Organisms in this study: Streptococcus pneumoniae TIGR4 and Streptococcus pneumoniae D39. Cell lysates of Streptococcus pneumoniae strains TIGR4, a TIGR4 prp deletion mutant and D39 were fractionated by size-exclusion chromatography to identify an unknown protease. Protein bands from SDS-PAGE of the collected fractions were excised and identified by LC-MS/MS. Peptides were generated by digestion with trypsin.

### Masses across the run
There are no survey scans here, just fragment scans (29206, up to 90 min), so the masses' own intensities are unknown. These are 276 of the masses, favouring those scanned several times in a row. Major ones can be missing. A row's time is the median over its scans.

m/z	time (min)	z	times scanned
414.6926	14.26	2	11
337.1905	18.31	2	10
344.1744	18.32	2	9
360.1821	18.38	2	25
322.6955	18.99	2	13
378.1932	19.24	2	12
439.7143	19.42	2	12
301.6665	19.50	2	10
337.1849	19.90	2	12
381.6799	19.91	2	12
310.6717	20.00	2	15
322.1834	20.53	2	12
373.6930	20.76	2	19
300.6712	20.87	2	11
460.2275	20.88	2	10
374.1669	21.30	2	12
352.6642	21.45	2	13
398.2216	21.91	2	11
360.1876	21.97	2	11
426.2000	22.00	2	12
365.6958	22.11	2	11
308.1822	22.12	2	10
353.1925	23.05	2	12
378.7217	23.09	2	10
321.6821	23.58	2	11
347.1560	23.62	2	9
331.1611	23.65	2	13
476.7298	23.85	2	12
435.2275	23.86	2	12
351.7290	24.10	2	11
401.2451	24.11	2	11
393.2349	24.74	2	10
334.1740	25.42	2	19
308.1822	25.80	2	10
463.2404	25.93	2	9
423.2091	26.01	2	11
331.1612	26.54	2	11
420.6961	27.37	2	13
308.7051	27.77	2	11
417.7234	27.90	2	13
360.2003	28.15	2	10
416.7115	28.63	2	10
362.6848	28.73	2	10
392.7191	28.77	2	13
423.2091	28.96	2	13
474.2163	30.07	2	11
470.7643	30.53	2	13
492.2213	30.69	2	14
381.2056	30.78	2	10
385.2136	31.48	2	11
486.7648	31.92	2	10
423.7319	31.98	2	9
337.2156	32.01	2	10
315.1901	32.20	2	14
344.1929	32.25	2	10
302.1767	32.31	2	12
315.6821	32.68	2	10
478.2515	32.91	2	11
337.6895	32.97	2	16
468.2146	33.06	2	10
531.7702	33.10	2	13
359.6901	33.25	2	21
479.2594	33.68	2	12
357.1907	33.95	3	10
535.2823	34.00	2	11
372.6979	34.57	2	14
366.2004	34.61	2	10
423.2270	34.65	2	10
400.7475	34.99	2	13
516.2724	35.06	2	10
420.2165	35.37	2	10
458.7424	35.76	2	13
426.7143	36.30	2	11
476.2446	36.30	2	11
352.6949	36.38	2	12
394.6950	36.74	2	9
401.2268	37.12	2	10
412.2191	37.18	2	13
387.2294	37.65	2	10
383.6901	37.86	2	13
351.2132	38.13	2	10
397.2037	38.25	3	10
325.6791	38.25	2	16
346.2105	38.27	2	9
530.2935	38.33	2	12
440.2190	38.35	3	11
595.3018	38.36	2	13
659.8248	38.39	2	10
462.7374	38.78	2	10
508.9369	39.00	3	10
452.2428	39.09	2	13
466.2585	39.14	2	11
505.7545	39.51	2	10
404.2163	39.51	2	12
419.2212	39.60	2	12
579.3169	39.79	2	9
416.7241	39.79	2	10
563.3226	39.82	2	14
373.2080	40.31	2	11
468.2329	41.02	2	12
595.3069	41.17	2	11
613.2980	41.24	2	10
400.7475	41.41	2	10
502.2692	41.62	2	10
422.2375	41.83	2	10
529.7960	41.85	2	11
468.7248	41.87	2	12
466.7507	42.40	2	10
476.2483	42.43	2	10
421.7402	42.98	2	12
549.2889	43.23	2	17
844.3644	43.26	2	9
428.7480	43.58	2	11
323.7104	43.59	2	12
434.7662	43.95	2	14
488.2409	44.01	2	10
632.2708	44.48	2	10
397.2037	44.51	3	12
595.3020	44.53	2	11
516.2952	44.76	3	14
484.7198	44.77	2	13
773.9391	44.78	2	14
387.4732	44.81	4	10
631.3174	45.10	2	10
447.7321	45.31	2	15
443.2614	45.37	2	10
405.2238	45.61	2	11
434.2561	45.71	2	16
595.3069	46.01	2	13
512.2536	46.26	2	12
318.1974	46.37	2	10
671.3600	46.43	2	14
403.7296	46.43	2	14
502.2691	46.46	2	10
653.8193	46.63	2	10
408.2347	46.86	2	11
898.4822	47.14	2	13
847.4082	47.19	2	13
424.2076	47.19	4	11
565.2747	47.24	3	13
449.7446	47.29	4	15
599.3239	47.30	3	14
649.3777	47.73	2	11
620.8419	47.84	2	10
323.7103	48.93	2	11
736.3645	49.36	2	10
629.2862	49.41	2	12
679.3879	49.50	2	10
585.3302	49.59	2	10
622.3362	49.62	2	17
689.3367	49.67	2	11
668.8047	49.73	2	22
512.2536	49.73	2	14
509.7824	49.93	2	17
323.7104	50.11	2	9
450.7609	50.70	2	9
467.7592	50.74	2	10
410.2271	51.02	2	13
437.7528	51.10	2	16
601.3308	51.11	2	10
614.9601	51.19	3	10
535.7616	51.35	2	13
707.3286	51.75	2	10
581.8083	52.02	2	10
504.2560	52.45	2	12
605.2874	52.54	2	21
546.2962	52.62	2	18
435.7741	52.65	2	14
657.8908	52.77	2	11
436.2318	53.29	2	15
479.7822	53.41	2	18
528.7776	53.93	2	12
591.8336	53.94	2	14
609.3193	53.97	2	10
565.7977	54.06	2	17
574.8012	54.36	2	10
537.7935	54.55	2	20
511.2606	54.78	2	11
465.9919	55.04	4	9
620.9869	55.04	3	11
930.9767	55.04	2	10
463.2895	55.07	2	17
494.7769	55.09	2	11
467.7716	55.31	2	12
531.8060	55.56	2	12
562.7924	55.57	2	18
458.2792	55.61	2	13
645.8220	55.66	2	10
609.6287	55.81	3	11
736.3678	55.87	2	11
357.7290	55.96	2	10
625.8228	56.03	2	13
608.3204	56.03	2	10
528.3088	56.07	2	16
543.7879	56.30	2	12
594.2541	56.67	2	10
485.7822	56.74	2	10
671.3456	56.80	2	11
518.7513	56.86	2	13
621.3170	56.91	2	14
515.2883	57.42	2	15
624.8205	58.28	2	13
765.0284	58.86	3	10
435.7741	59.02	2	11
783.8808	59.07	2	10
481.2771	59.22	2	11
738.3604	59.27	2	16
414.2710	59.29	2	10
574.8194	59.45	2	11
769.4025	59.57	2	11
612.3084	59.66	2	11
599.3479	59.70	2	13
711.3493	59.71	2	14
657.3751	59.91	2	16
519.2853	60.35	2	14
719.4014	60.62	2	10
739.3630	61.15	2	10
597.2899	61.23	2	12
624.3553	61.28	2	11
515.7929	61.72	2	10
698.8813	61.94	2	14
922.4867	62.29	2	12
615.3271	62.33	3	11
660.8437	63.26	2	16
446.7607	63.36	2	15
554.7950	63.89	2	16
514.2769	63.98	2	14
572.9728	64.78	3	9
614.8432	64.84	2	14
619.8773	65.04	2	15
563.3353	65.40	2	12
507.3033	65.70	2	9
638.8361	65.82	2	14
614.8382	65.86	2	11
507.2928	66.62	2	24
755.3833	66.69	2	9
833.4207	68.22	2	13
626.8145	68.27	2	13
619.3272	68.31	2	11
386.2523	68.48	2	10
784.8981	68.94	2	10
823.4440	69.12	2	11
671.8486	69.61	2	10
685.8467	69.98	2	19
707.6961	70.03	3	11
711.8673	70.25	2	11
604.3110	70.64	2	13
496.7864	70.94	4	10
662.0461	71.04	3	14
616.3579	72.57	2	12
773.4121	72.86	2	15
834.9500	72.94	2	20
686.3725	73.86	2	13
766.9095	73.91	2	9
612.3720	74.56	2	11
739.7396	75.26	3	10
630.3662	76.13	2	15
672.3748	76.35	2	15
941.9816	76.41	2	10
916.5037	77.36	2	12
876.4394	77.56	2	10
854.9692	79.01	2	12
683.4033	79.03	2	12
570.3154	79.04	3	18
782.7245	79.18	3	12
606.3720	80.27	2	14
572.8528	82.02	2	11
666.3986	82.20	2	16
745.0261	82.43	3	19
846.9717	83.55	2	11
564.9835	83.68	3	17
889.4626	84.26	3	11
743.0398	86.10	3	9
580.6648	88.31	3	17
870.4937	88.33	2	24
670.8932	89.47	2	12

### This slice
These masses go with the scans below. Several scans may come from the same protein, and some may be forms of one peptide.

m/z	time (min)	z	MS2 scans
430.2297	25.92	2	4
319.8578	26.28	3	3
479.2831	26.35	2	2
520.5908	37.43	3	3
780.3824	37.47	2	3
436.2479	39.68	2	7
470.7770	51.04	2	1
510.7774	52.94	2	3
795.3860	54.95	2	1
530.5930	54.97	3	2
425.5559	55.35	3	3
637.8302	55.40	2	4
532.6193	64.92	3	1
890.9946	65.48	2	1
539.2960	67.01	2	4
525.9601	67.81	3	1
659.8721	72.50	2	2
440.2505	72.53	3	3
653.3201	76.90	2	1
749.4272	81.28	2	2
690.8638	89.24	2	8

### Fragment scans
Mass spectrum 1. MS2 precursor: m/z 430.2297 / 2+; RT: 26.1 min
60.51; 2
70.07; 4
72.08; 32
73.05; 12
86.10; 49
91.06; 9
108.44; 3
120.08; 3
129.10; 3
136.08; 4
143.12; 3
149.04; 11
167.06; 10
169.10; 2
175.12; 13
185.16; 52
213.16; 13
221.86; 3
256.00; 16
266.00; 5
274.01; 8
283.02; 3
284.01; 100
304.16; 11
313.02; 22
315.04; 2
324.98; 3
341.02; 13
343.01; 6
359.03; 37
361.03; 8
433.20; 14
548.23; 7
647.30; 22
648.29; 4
Identified fragments:
imm V 72.08
imm L/I 86.10
y1 175.12
a2 185.16
b2 213.16
y2 304.16
y3 433.20
y4 548.23
y5 647.30
Suggested sequence: VIVDEER
Assignment confidence: very high
Also possible: none close
From: Endopeptidase O (pepO, A0A0H2ZQ35)

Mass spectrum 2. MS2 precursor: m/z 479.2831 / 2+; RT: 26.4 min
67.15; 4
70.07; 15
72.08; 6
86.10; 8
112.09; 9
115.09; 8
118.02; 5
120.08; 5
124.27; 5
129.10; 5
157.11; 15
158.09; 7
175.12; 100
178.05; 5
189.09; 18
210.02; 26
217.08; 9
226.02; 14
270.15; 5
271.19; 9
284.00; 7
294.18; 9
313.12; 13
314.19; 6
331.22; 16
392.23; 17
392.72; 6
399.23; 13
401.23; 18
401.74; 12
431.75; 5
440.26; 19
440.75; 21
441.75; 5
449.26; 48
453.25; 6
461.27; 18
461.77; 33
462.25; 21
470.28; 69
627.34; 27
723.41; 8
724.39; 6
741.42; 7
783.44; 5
Identified fragments:
imm L/I 86.10
imm R-NH3 112.09
y1-H2O 157.11
y1-NH3 158.09
y1 175.12
y2-NH3 314.19
y2 331.22
b6++ 392.23
y6-NH3++ 392.72
b3 399.23
y6++ 401.23
precursor-H2O++ 470.28
b5 627.34
b6 783.44
Suggested sequence: RLELDRR
Assignment confidence: high
Also possible: none close
From: Endopeptidase O (pepO, A0A0H2ZQ35)

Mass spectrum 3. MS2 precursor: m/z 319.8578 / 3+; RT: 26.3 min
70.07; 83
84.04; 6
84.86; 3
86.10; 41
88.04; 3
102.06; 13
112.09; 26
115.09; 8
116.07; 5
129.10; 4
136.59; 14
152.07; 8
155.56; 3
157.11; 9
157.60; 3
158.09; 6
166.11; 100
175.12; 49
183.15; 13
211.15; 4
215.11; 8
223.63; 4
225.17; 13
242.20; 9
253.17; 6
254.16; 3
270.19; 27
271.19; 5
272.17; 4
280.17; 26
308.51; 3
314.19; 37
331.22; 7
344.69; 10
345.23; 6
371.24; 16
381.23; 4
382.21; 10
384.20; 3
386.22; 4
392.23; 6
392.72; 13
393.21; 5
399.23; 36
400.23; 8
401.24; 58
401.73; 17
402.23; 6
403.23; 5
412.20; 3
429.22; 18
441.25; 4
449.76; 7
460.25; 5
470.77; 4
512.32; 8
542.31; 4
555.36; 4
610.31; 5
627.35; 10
The same neutral mass as scan 2, in a different charge state and at about the same time. Recurring here: that scan's b3, b5, b6++, y1 and y2.
Identified fragments:
imm E-H2O 84.04
imm L/I 86.10
imm D 88.04
imm E 102.06
imm R-NH3 112.09
y1-H2O 157.11
y2-NH3++ 157.60
y1-NH3 158.09
y2++ 166.11
y1 175.12
y3-NH3++ 215.11
y3++ 223.63
a2 242.20
b2-NH3 253.17
b2 270.19
y4++ 280.17
precursor-NH3+++ 314.19
y2 331.22
y5++ 344.69
a3 371.24
b3-H2O 381.23
b3-NH3 382.21
b6++ 392.23
y6-NH3++ 392.72
b3 399.23
y3-NH3 429.22
b4 512.32
y4-NH3 542.31
b5 627.35
Suggested sequence: RLELDRR
Assignment confidence: very high
Also possible: none close
From: Endopeptidase O (pepO, A0A0H2ZQ35)

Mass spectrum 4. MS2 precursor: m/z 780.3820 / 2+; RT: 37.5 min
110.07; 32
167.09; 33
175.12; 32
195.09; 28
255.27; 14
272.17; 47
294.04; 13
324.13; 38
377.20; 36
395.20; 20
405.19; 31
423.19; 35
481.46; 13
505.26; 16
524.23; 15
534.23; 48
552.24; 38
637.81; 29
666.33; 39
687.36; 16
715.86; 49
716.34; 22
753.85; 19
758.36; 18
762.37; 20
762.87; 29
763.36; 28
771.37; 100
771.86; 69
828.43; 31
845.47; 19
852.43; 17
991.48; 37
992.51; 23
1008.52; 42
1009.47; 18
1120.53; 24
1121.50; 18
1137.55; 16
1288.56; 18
Identified fragments:
imm H 110.07
int. GH-CO 167.09
y1 175.12
int. GH 195.09
y2 272.17
int. GHE 324.13
a4 395.20
b4-H2O 405.19
b4 423.19
b5-H2O 534.23
b5 552.24
y11++ 637.81
y12++ 666.33
y13++ 715.86
precursor-H2O++ 771.37
precursor-NH3++ 771.86
y8-NH3 828.43
y8 845.47
y9-NH3 991.48
y9 1008.52
y10-NH3 1120.53
y10 1137.55
Suggested sequence: EVGHEYGTTTGRPR
Assignment confidence: very high
Also possible: none close
From: Adenylosuccinate synthetase (purA, Q04N48)

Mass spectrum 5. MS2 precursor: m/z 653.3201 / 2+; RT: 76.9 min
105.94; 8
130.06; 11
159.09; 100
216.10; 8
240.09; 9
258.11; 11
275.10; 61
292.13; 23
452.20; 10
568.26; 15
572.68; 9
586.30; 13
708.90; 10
Identified fragments:
imm W 159.09
int. TN 216.10
b2-H2O 240.09
b2 258.11
y2 292.13
Suggested sequence: EQTNILESVWS
Assignment confidence: low
Also possible: none close
From: Adenylosuccinate synthetase (purA, Q04N48), if the peptide is right

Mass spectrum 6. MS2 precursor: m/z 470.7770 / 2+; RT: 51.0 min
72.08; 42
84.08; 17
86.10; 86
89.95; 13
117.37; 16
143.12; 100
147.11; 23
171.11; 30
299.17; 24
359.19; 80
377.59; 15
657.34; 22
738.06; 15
Identified fragments:
imm V 72.08
imm K-NH3 84.08
imm L/I 86.10
a2 143.12
y1 147.11
b2 171.11
int. IGQ 299.17
y3 359.19
Suggested sequence: AVIGQLPDK
Assignment confidence: high
Also possible: none close
From: Endopeptidase O (pepO, A0A0H2ZQ35)

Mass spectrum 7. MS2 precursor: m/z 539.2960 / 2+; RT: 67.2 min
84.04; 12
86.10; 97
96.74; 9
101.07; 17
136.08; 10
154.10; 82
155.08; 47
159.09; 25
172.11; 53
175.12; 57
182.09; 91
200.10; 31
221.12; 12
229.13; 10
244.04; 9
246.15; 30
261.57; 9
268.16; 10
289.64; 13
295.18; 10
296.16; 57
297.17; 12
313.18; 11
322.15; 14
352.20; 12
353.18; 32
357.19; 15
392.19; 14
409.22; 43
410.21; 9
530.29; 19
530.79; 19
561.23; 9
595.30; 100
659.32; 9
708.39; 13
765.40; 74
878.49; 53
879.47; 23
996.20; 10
Identified fragments:
imm Q-NH3 84.04
imm L/I 86.10
a1 101.07
imm Y 136.08
imm W 159.09
a2 172.11
y1 175.12
b2-H2O 182.09
b2 200.10
y2-NH3 229.13
y2 246.15
y4-NH3++ 289.64
b3-H2O 295.18
b3-NH3 296.16
b3 313.18
b4-H2O 352.20
b4-NH3 353.18
int. GLW 357.19
y3-NH3 392.19
y3 409.22
precursor-H2O++ 530.29
precursor-NH3++ 530.79
y4 595.30
y5 708.39
y6 765.40
y7 878.49
Suggested sequence: QALGLWYAR
Assignment confidence: very high
Also possible: none close
From: Endopeptidase O (pepO, A0A0H2ZQ35)

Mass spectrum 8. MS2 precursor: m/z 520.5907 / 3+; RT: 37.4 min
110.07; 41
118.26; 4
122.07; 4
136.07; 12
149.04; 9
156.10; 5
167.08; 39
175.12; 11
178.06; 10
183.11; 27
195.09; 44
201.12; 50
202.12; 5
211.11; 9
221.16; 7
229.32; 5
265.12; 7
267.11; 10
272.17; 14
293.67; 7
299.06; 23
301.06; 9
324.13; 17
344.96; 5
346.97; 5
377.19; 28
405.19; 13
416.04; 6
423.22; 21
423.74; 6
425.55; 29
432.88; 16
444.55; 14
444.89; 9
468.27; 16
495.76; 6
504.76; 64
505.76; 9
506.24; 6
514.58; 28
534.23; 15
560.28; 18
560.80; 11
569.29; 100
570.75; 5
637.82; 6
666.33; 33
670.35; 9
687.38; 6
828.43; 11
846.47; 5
The same neutral mass as scan 4, in a different charge state and at about the same time. Shared peaks include scan 4's y1, y2, y11++ and y12++.
Identified fragments:
imm H 110.07
imm Y 136.07
y1 175.12
int. GH 195.09
a2 201.12
b2-H2O 211.11
int. HE 267.11
y2 272.17
y5++ 293.67
int. GHE 324.13
b4-H2O 405.19
y11+++ 425.55
y4-NH3 468.27
y9-H2O++ 495.76
y9++ 504.76
precursor-H2O+++ 514.58
b5-H2O 534.23
y10-H2O++ 560.28
y10++ 569.29
y11++ 637.82
y12++ 666.33
y6-NH3 670.35
y6 687.38
y8-NH3 828.43
Suggested sequence: EVGHEYGTTTGRPR
Assignment confidence: very high
Also possible: none close
From: Adenylosuccinate synthetase (purA, Q04N48)

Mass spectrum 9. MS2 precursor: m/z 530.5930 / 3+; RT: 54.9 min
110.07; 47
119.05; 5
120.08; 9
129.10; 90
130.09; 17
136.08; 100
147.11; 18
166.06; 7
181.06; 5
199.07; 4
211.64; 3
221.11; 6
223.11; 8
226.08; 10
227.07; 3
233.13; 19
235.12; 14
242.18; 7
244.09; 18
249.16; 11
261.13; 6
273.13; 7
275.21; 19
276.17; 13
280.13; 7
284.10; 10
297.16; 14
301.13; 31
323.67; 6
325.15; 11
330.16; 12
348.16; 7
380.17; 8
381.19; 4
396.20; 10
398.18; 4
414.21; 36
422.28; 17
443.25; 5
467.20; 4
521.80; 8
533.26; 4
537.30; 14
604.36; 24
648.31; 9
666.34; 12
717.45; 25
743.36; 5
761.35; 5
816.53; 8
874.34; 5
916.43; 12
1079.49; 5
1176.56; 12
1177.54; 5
Identified fragments:
imm H 110.07
imm F 120.08
y1-H2O 129.10
imm Y 136.08
y1 147.11
y3++ 211.64
int. HP 235.12
a2 249.16
int. YH-CO 273.13
y2 275.21
int. FK 276.17
int. YH 301.13
int. PYS 348.16
b6++ 381.19
b3-H2O 396.20
int. YHP 398.18
b3 414.21
y3 422.28
y4 537.30
y10-H2O++ 648.31
y5 666.34
b6-H2O 743.36
b6 761.35
y7 916.43
y8 1079.49
y9 1176.56
Suggested sequence: LYHPYSYEDFKK
Assignment confidence: very high
Also possible: none close
From: Endopeptidase O (pepO, A0A0H2ZQ35)

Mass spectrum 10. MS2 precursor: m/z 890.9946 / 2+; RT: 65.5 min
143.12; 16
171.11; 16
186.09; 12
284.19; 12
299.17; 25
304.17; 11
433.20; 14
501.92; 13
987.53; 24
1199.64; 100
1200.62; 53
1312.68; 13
Relative to scan 6, this peptide measures about 840.44 Da heavier. Recurring here: scan 6's b2. Shifted by that mass: scan 6's y1 to 987.53 (y8 here), y3 to 1199.64 (y10 here).
Identified fragments:
a2 143.12
b2 171.11
b3 284.19
y2 304.17
y3 433.20
y8 987.53
y10 1199.64
y11 1312.68
Suggested sequence: AVIGQLPDKVIVDEER
Assignment confidence: high
Also possible: none close
From: Endopeptidase O (pepO, A0A0H2ZQ35)

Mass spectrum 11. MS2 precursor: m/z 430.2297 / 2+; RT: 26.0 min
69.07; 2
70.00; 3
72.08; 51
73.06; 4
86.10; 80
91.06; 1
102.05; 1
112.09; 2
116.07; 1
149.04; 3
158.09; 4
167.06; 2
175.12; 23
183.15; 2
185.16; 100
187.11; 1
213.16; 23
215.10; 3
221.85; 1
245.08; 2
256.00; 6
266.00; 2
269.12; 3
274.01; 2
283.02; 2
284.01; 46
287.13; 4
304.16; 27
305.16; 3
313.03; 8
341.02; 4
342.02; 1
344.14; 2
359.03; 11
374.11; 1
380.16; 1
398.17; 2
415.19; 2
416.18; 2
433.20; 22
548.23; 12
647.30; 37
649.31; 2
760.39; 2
The same precursor as scan 1 and at about the same time. Shared peaks include scan 1's b2, y1, y2, y3, y4 and y5.
Identified fragments:
imm V 72.08
imm L/I 86.10
imm E 102.05
imm R-NH3 112.09
y1-NH3 158.09
y1 175.12
a2 185.16
int. VD-CO 187.11
b2 213.16
int. VD 215.10
int. DE 245.08
y2-NH3 287.13
y2 304.16
int. VDE 344.14
y3-H2O 415.19
y3 433.20
y4 548.23
y5 647.30
y6 760.39
Suggested sequence: VIVDEER
Assignment confidence: very high
Also possible: none close
From: Endopeptidase O (pepO, A0A0H2ZQ35)

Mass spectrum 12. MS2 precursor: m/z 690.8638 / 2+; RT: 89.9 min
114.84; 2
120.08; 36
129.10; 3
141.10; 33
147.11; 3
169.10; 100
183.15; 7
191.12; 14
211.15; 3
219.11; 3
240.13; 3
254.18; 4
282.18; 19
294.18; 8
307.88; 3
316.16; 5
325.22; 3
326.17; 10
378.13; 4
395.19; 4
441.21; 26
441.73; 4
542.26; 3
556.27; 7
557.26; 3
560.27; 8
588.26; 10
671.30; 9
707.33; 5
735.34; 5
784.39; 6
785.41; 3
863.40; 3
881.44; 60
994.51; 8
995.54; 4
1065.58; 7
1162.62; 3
Identified fragments:
imm F 120.08
y1-H2O 129.10
y1 147.11
a2 191.12
b2 219.11
int. APA 240.13
int. PAL 282.18
y2 294.18
b3 316.16
int. PLD 326.17
int. DDF 378.13
y4 556.27
int. PLDDF 588.26
y5 671.30
int. PLDDFF 735.34
y6 784.39
y7 881.44
y8 994.51
y9 1065.58
y10 1162.62
Suggested sequence: FAPALPLDDFFK
Assignment confidence: very high
Also possible: none close
From: Endopeptidase O (pepO, A0A0H2ZQ35)

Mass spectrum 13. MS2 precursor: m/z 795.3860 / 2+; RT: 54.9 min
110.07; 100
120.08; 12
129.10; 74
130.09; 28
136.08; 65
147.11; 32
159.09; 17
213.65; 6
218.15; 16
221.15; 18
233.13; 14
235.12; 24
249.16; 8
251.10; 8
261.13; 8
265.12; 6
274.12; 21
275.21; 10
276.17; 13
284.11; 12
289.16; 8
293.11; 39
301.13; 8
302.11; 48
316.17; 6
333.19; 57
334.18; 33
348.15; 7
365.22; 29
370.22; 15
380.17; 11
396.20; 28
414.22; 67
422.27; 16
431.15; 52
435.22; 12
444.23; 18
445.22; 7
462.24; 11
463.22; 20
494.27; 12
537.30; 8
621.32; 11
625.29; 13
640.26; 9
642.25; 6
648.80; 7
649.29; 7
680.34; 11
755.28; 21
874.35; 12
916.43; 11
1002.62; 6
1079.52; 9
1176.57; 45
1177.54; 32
The same neutral mass as scan 9, in a different charge state and at about the same time. The peaks in common include scan 9's b3, y1, y2, y3, y4, y7, y8 and y9.
Identified fragments:
imm H 110.07
imm F 120.08
y1-H2O 129.10
imm Y 136.08
y1 147.11
a2 249.16
y2 275.21
b3-H2O 396.20
b3 414.22
y3 422.27
y4 537.30
int. PYSYE 640.26
y10-NH3++ 648.80
b10-H2O++ 649.29
y7 916.43
y8 1079.52
y9 1176.57
Suggested sequence: LYHPYSYEDFKK
Assignment confidence: very high
Also possible: none close
From: Endopeptidase O (pepO, A0A0H2ZQ35)

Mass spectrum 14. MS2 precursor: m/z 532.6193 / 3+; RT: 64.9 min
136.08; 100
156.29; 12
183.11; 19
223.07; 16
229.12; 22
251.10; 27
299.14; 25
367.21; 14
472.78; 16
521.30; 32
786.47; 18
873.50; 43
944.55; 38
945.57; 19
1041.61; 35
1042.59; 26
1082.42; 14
Identified fragments:
imm Y 136.08
b2 229.12
y8++ 472.78
y9++ 521.30
y6 786.47
y7 873.50
y8 944.55
y9 1041.61
Suggested sequence: IDYYPASLEQLKR
Assignment confidence: high
Also possible: none close
From: Adenylosuccinate synthetase (purA, Q04N48)

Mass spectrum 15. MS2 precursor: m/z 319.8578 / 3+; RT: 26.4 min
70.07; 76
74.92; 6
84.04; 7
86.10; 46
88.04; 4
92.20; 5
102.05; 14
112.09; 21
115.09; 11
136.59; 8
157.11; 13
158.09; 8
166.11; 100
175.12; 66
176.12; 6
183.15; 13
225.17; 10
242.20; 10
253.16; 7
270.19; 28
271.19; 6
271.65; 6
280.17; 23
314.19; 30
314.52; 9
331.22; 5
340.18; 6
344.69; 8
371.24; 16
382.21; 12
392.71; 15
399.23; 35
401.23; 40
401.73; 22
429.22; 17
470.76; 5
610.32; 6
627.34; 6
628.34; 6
The same precursor as scan 3 and at about the same time. Shared peaks include scan 3's b2, b3, y2, y2++, y4++ and y5++.
Identified fragments:
imm E-H2O 84.04
imm L/I 86.10
imm D 88.04
imm E 102.05
imm R-NH3 112.09
y1-H2O 157.11
y1-NH3 158.09
y2++ 166.11
a2 242.20
b2-NH3 253.16
b2 270.19
y4-NH3++ 271.65
y4++ 280.17
y2 331.22
y5++ 344.69
a3 371.24
b3-NH3 382.21
y6-NH3++ 392.71
b3 399.23
y6++ 401.23
y3-NH3 429.22
b5-NH3 610.32
Suggested sequence: RLELDRR
Assignment confidence: very high
Also possible: none close
From: Endopeptidase O (pepO, A0A0H2ZQ35)

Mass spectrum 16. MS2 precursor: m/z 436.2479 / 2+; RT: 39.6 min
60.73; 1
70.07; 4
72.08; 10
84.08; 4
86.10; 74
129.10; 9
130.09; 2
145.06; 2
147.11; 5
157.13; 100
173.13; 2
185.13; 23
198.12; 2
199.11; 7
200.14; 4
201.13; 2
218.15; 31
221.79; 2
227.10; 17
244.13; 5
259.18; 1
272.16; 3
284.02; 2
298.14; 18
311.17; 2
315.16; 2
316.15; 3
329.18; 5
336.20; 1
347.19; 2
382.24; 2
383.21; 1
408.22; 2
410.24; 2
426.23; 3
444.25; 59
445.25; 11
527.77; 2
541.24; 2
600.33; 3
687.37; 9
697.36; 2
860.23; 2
Identified fragments:
imm P 70.07
imm V 72.08
imm K-NH3 84.08
imm L/I 86.10
y1-H2O 129.10
y1-NH3 130.09
int. SG 145.06
y1 147.11
a2 157.13
b2 185.13
int. PE-CO 199.11
y2-H2O 200.14
y2-NH3 201.13
y2 218.15
int. PE 227.10
int. SGV 244.13
b3 272.16
int. PEA 298.14
b4-H2O 311.17
b4 329.18
y3 347.19
b5-H2O 410.24
y4-H2O 426.23
y4 444.25
y6 600.33
y7 687.37
Suggested sequence: ALSGVPEAK
Assignment confidence: very high
Also possible: none close
From: Endopeptidase O (pepO, A0A0H2ZQ35)

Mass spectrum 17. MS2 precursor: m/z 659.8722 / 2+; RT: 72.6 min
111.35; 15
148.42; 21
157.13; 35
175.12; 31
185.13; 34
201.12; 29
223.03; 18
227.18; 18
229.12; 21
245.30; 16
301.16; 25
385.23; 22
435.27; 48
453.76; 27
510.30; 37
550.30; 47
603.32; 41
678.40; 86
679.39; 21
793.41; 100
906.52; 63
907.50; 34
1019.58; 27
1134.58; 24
Identified fragments:
a2 157.13
y1 175.12
b2 185.13
int. LL 227.18
y3 435.27
y7++ 453.76
y8++ 510.30
y4 550.30
y10++ 603.32
y5 678.40
y6 793.41
y7 906.52
y8 1019.58
Suggested sequence: IADLLDKDIFR
Assignment confidence: very high
Also possible: none close
From: Adenylosuccinate synthetase (purA, Q04N48)

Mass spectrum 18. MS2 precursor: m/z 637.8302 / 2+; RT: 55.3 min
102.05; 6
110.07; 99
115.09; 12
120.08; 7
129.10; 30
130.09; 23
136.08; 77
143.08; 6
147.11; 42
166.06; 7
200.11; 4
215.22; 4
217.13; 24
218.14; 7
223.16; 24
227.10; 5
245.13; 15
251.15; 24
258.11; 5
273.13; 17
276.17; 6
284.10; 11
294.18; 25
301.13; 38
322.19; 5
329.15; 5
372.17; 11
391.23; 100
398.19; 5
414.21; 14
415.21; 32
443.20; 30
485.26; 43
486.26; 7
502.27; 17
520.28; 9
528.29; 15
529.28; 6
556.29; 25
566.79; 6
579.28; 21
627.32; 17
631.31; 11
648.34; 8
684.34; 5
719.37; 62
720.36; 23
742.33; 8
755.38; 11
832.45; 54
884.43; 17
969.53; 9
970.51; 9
Identified fragments:
imm E 102.05
imm H 110.07
a2 115.09
imm F 120.08
y1-H2O 129.10
y1-NH3 130.09
imm Y 136.08
b2 143.08
y1 147.11
int. EP 227.10
int. PF 245.13
int. HL 251.15
int. QE 258.11
int. YH-CO 273.13
y2 294.18
int. YH 301.13
int. HLA 322.19
int. AYH 372.17
y3 391.23
int. YHL 414.21
a4 415.21
b4 443.20
y8++ 485.26
y4-H2O 502.27
y4 520.28
a5 528.29
b5 556.29
y9++ 566.79
b6 627.32
y5-NH3 631.31
y5 648.34
y6 719.37
b7 755.38
y7 832.45
b8 884.43
y8 969.53
Suggested sequence: AAYHLAQEPFK
Assignment confidence: very high
Also possible: none close
From: Endopeptidase O (pepO, A0A0H2ZQ35)

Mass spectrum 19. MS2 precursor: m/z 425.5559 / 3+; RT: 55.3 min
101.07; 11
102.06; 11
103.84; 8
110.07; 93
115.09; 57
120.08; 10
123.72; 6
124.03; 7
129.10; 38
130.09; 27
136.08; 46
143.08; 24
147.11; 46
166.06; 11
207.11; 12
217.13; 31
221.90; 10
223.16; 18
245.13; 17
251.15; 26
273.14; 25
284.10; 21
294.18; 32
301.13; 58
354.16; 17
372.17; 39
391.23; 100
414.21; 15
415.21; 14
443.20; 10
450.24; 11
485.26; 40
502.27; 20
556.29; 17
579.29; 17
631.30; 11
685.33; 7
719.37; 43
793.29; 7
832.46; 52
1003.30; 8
The same neutral mass as scan 18, at another charge and at about the same time. Shared peaks include scan 18's b4, b5, y1, y2, y3, y6, y7 and y8++.
Identified fragments:
imm Q 101.07
imm E 102.06
imm H 110.07
a2 115.09
imm F 120.08
y1-H2O 129.10
y1-NH3 130.09
imm Y 136.08
b2 143.08
y1 147.11
int. PF-CO 217.13
int. HL-CO 223.16
int. PF 245.13
int. HL 251.15
int. YH-CO 273.14
y2 294.18
int. YH 301.13
int. AYH 372.17
y3 391.23
int. YHL 414.21
a4 415.21
b4 443.20
y8++ 485.26
y4-H2O 502.27
b5 556.29
y5-NH3 631.30
y6 719.37
y7 832.46
Suggested sequence: AAYHLAQEPFK
Assignment confidence: very high
Also possible: none close
From: Endopeptidase O (pepO, A0A0H2ZQ35)

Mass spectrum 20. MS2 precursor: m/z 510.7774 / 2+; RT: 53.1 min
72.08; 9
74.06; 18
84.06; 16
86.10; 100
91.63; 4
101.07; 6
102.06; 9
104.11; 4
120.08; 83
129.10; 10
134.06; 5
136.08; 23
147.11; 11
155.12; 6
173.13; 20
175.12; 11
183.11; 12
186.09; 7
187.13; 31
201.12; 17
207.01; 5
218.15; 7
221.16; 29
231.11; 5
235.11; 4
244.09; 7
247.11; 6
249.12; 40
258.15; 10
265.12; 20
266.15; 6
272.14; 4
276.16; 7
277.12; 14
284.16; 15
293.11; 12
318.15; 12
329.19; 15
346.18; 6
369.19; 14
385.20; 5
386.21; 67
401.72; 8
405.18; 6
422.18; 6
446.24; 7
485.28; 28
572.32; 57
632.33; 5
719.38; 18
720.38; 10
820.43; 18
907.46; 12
Identified fragments:
imm V 72.08
imm T 74.06
imm L/I 86.10
imm F 120.08
a2 173.13
y1 175.12
b2-H2O 183.11
b2 201.12
int. TF-H2O 231.11
int. TF 249.12
b3-H2O 284.16
y3 329.19
y4-NH3 369.19
y4 386.21
y8-H2O++ 401.72
y5 485.28
y6 572.32
y7 719.38
y8 820.43
y9 907.46
Suggested sequence: ISTFSVGPGR
Assignment confidence: very high
Also possible: none close
From: Adenylosuccinate synthetase (purA, Q04N48)

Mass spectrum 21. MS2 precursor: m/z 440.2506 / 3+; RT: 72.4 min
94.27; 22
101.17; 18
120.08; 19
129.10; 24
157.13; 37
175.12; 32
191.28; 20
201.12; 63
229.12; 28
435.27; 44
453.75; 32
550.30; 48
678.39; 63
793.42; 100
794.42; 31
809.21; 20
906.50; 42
Same neutral mass as scan 17, at another charge and at about the same time. Recurring here: that scan's y1, y3, y4, y5, y6, y7 and y7++.
Identified fragments:
imm F 120.08
a2 157.13
y1 175.12
int. DL-CO 201.12
int. DL 229.12
y3 435.27
y7++ 453.75
y4 550.30
y5 678.39
y6 793.42
y7 906.50
Suggested sequence: IADLLDKDIFR
Assignment confidence: very high
Also possible: none close
From: Adenylosuccinate synthetase (purA, Q04N48)

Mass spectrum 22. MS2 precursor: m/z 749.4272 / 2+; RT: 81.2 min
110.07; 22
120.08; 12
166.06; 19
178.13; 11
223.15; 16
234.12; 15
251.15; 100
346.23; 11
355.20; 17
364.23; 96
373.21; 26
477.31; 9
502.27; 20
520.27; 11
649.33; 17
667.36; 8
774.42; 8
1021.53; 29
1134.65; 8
Identified fragments:
imm H 110.07
imm F 120.08
a2 223.15
b2 251.15
b3-H2O 346.23
y3-H2O 355.20
b3 364.23
y3 373.21
b4 477.31
y4-H2O 502.27
y4 520.27
y5-H2O 649.33
b12-H2O++ 667.36
y9 1021.53
Suggested sequence: LHLIPSGIFFPEK
Assignment confidence: high
Also possible: none close
From: Adenylosuccinate synthetase (purA, Q04N48)

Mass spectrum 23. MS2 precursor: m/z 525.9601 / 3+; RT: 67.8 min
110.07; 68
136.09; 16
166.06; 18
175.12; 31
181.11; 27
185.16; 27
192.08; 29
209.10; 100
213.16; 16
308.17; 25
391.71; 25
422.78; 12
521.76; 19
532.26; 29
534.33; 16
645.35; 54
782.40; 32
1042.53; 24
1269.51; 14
Identified fragments:
imm H 110.07
y1 175.12
a2 181.11
int. VI-CO 185.16
b2 209.10
int. VI 213.16
b3 308.17
y6++ 391.71
y8++ 521.76
y4 532.26
b5 534.33
y5 645.35
y6 782.40
y8 1042.53
Suggested sequence: AHVILPYHIELDR
Assignment confidence: very high
Also possible: none close
From: Adenylosuccinate synthetase (purA, Q04N48)

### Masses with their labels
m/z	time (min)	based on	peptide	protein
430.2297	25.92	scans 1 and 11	VIVDEER	pepO
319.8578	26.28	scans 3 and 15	RLELDRR	pepO
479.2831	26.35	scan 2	RLELDRR	pepO
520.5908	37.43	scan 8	EVGHEYGTTTGRPR	purA
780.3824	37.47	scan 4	EVGHEYGTTTGRPR	purA
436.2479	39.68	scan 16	ALSGVPEAK	pepO
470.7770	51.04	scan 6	AVIGQLPDK	pepO
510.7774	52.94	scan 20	ISTFSVGPGR	purA
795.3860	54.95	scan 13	LYHPYSYEDFKK	pepO
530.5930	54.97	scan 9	LYHPYSYEDFKK	pepO
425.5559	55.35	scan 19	AAYHLAQEPFK	pepO
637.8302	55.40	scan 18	AAYHLAQEPFK	pepO
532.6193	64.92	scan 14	IDYYPASLEQLKR	purA
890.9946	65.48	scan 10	AVIGQLPDKVIVDEER	pepO
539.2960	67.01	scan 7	QALGLWYAR	pepO
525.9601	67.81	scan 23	AHVILPYHIELDR	purA
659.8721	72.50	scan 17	IADLLDKDIFR	purA
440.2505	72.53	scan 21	IADLLDKDIFR	purA
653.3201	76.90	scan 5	EQTNILESVWS (uncertain)	purA, if the peptide is right
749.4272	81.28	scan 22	LHLIPSGIFFPEK	purA
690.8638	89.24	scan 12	FAPALPLDDFFK	pepO

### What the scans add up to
- Scans 1, 2, 3, 6, 7, 9, 10, 11, 12, 13, 15, 16, 18 and 19: 9 peptides of Endopeptidase O (pepO, A0A0H2ZQ35). These scans cover residues 188-194, 211-250, 297-305 and 310-329 of its 630 residues.
- Scans 4, 8, 14, 17, 20, 21, 22 and 23: 6 peptides of Adenylosuccinate synthetase (purA, Q04N48). These scans cover residues 52-64, 102-114, 147-157, 291-304, 353-365 and 408-417 of its 428 residues. Scan 5 may belong here too.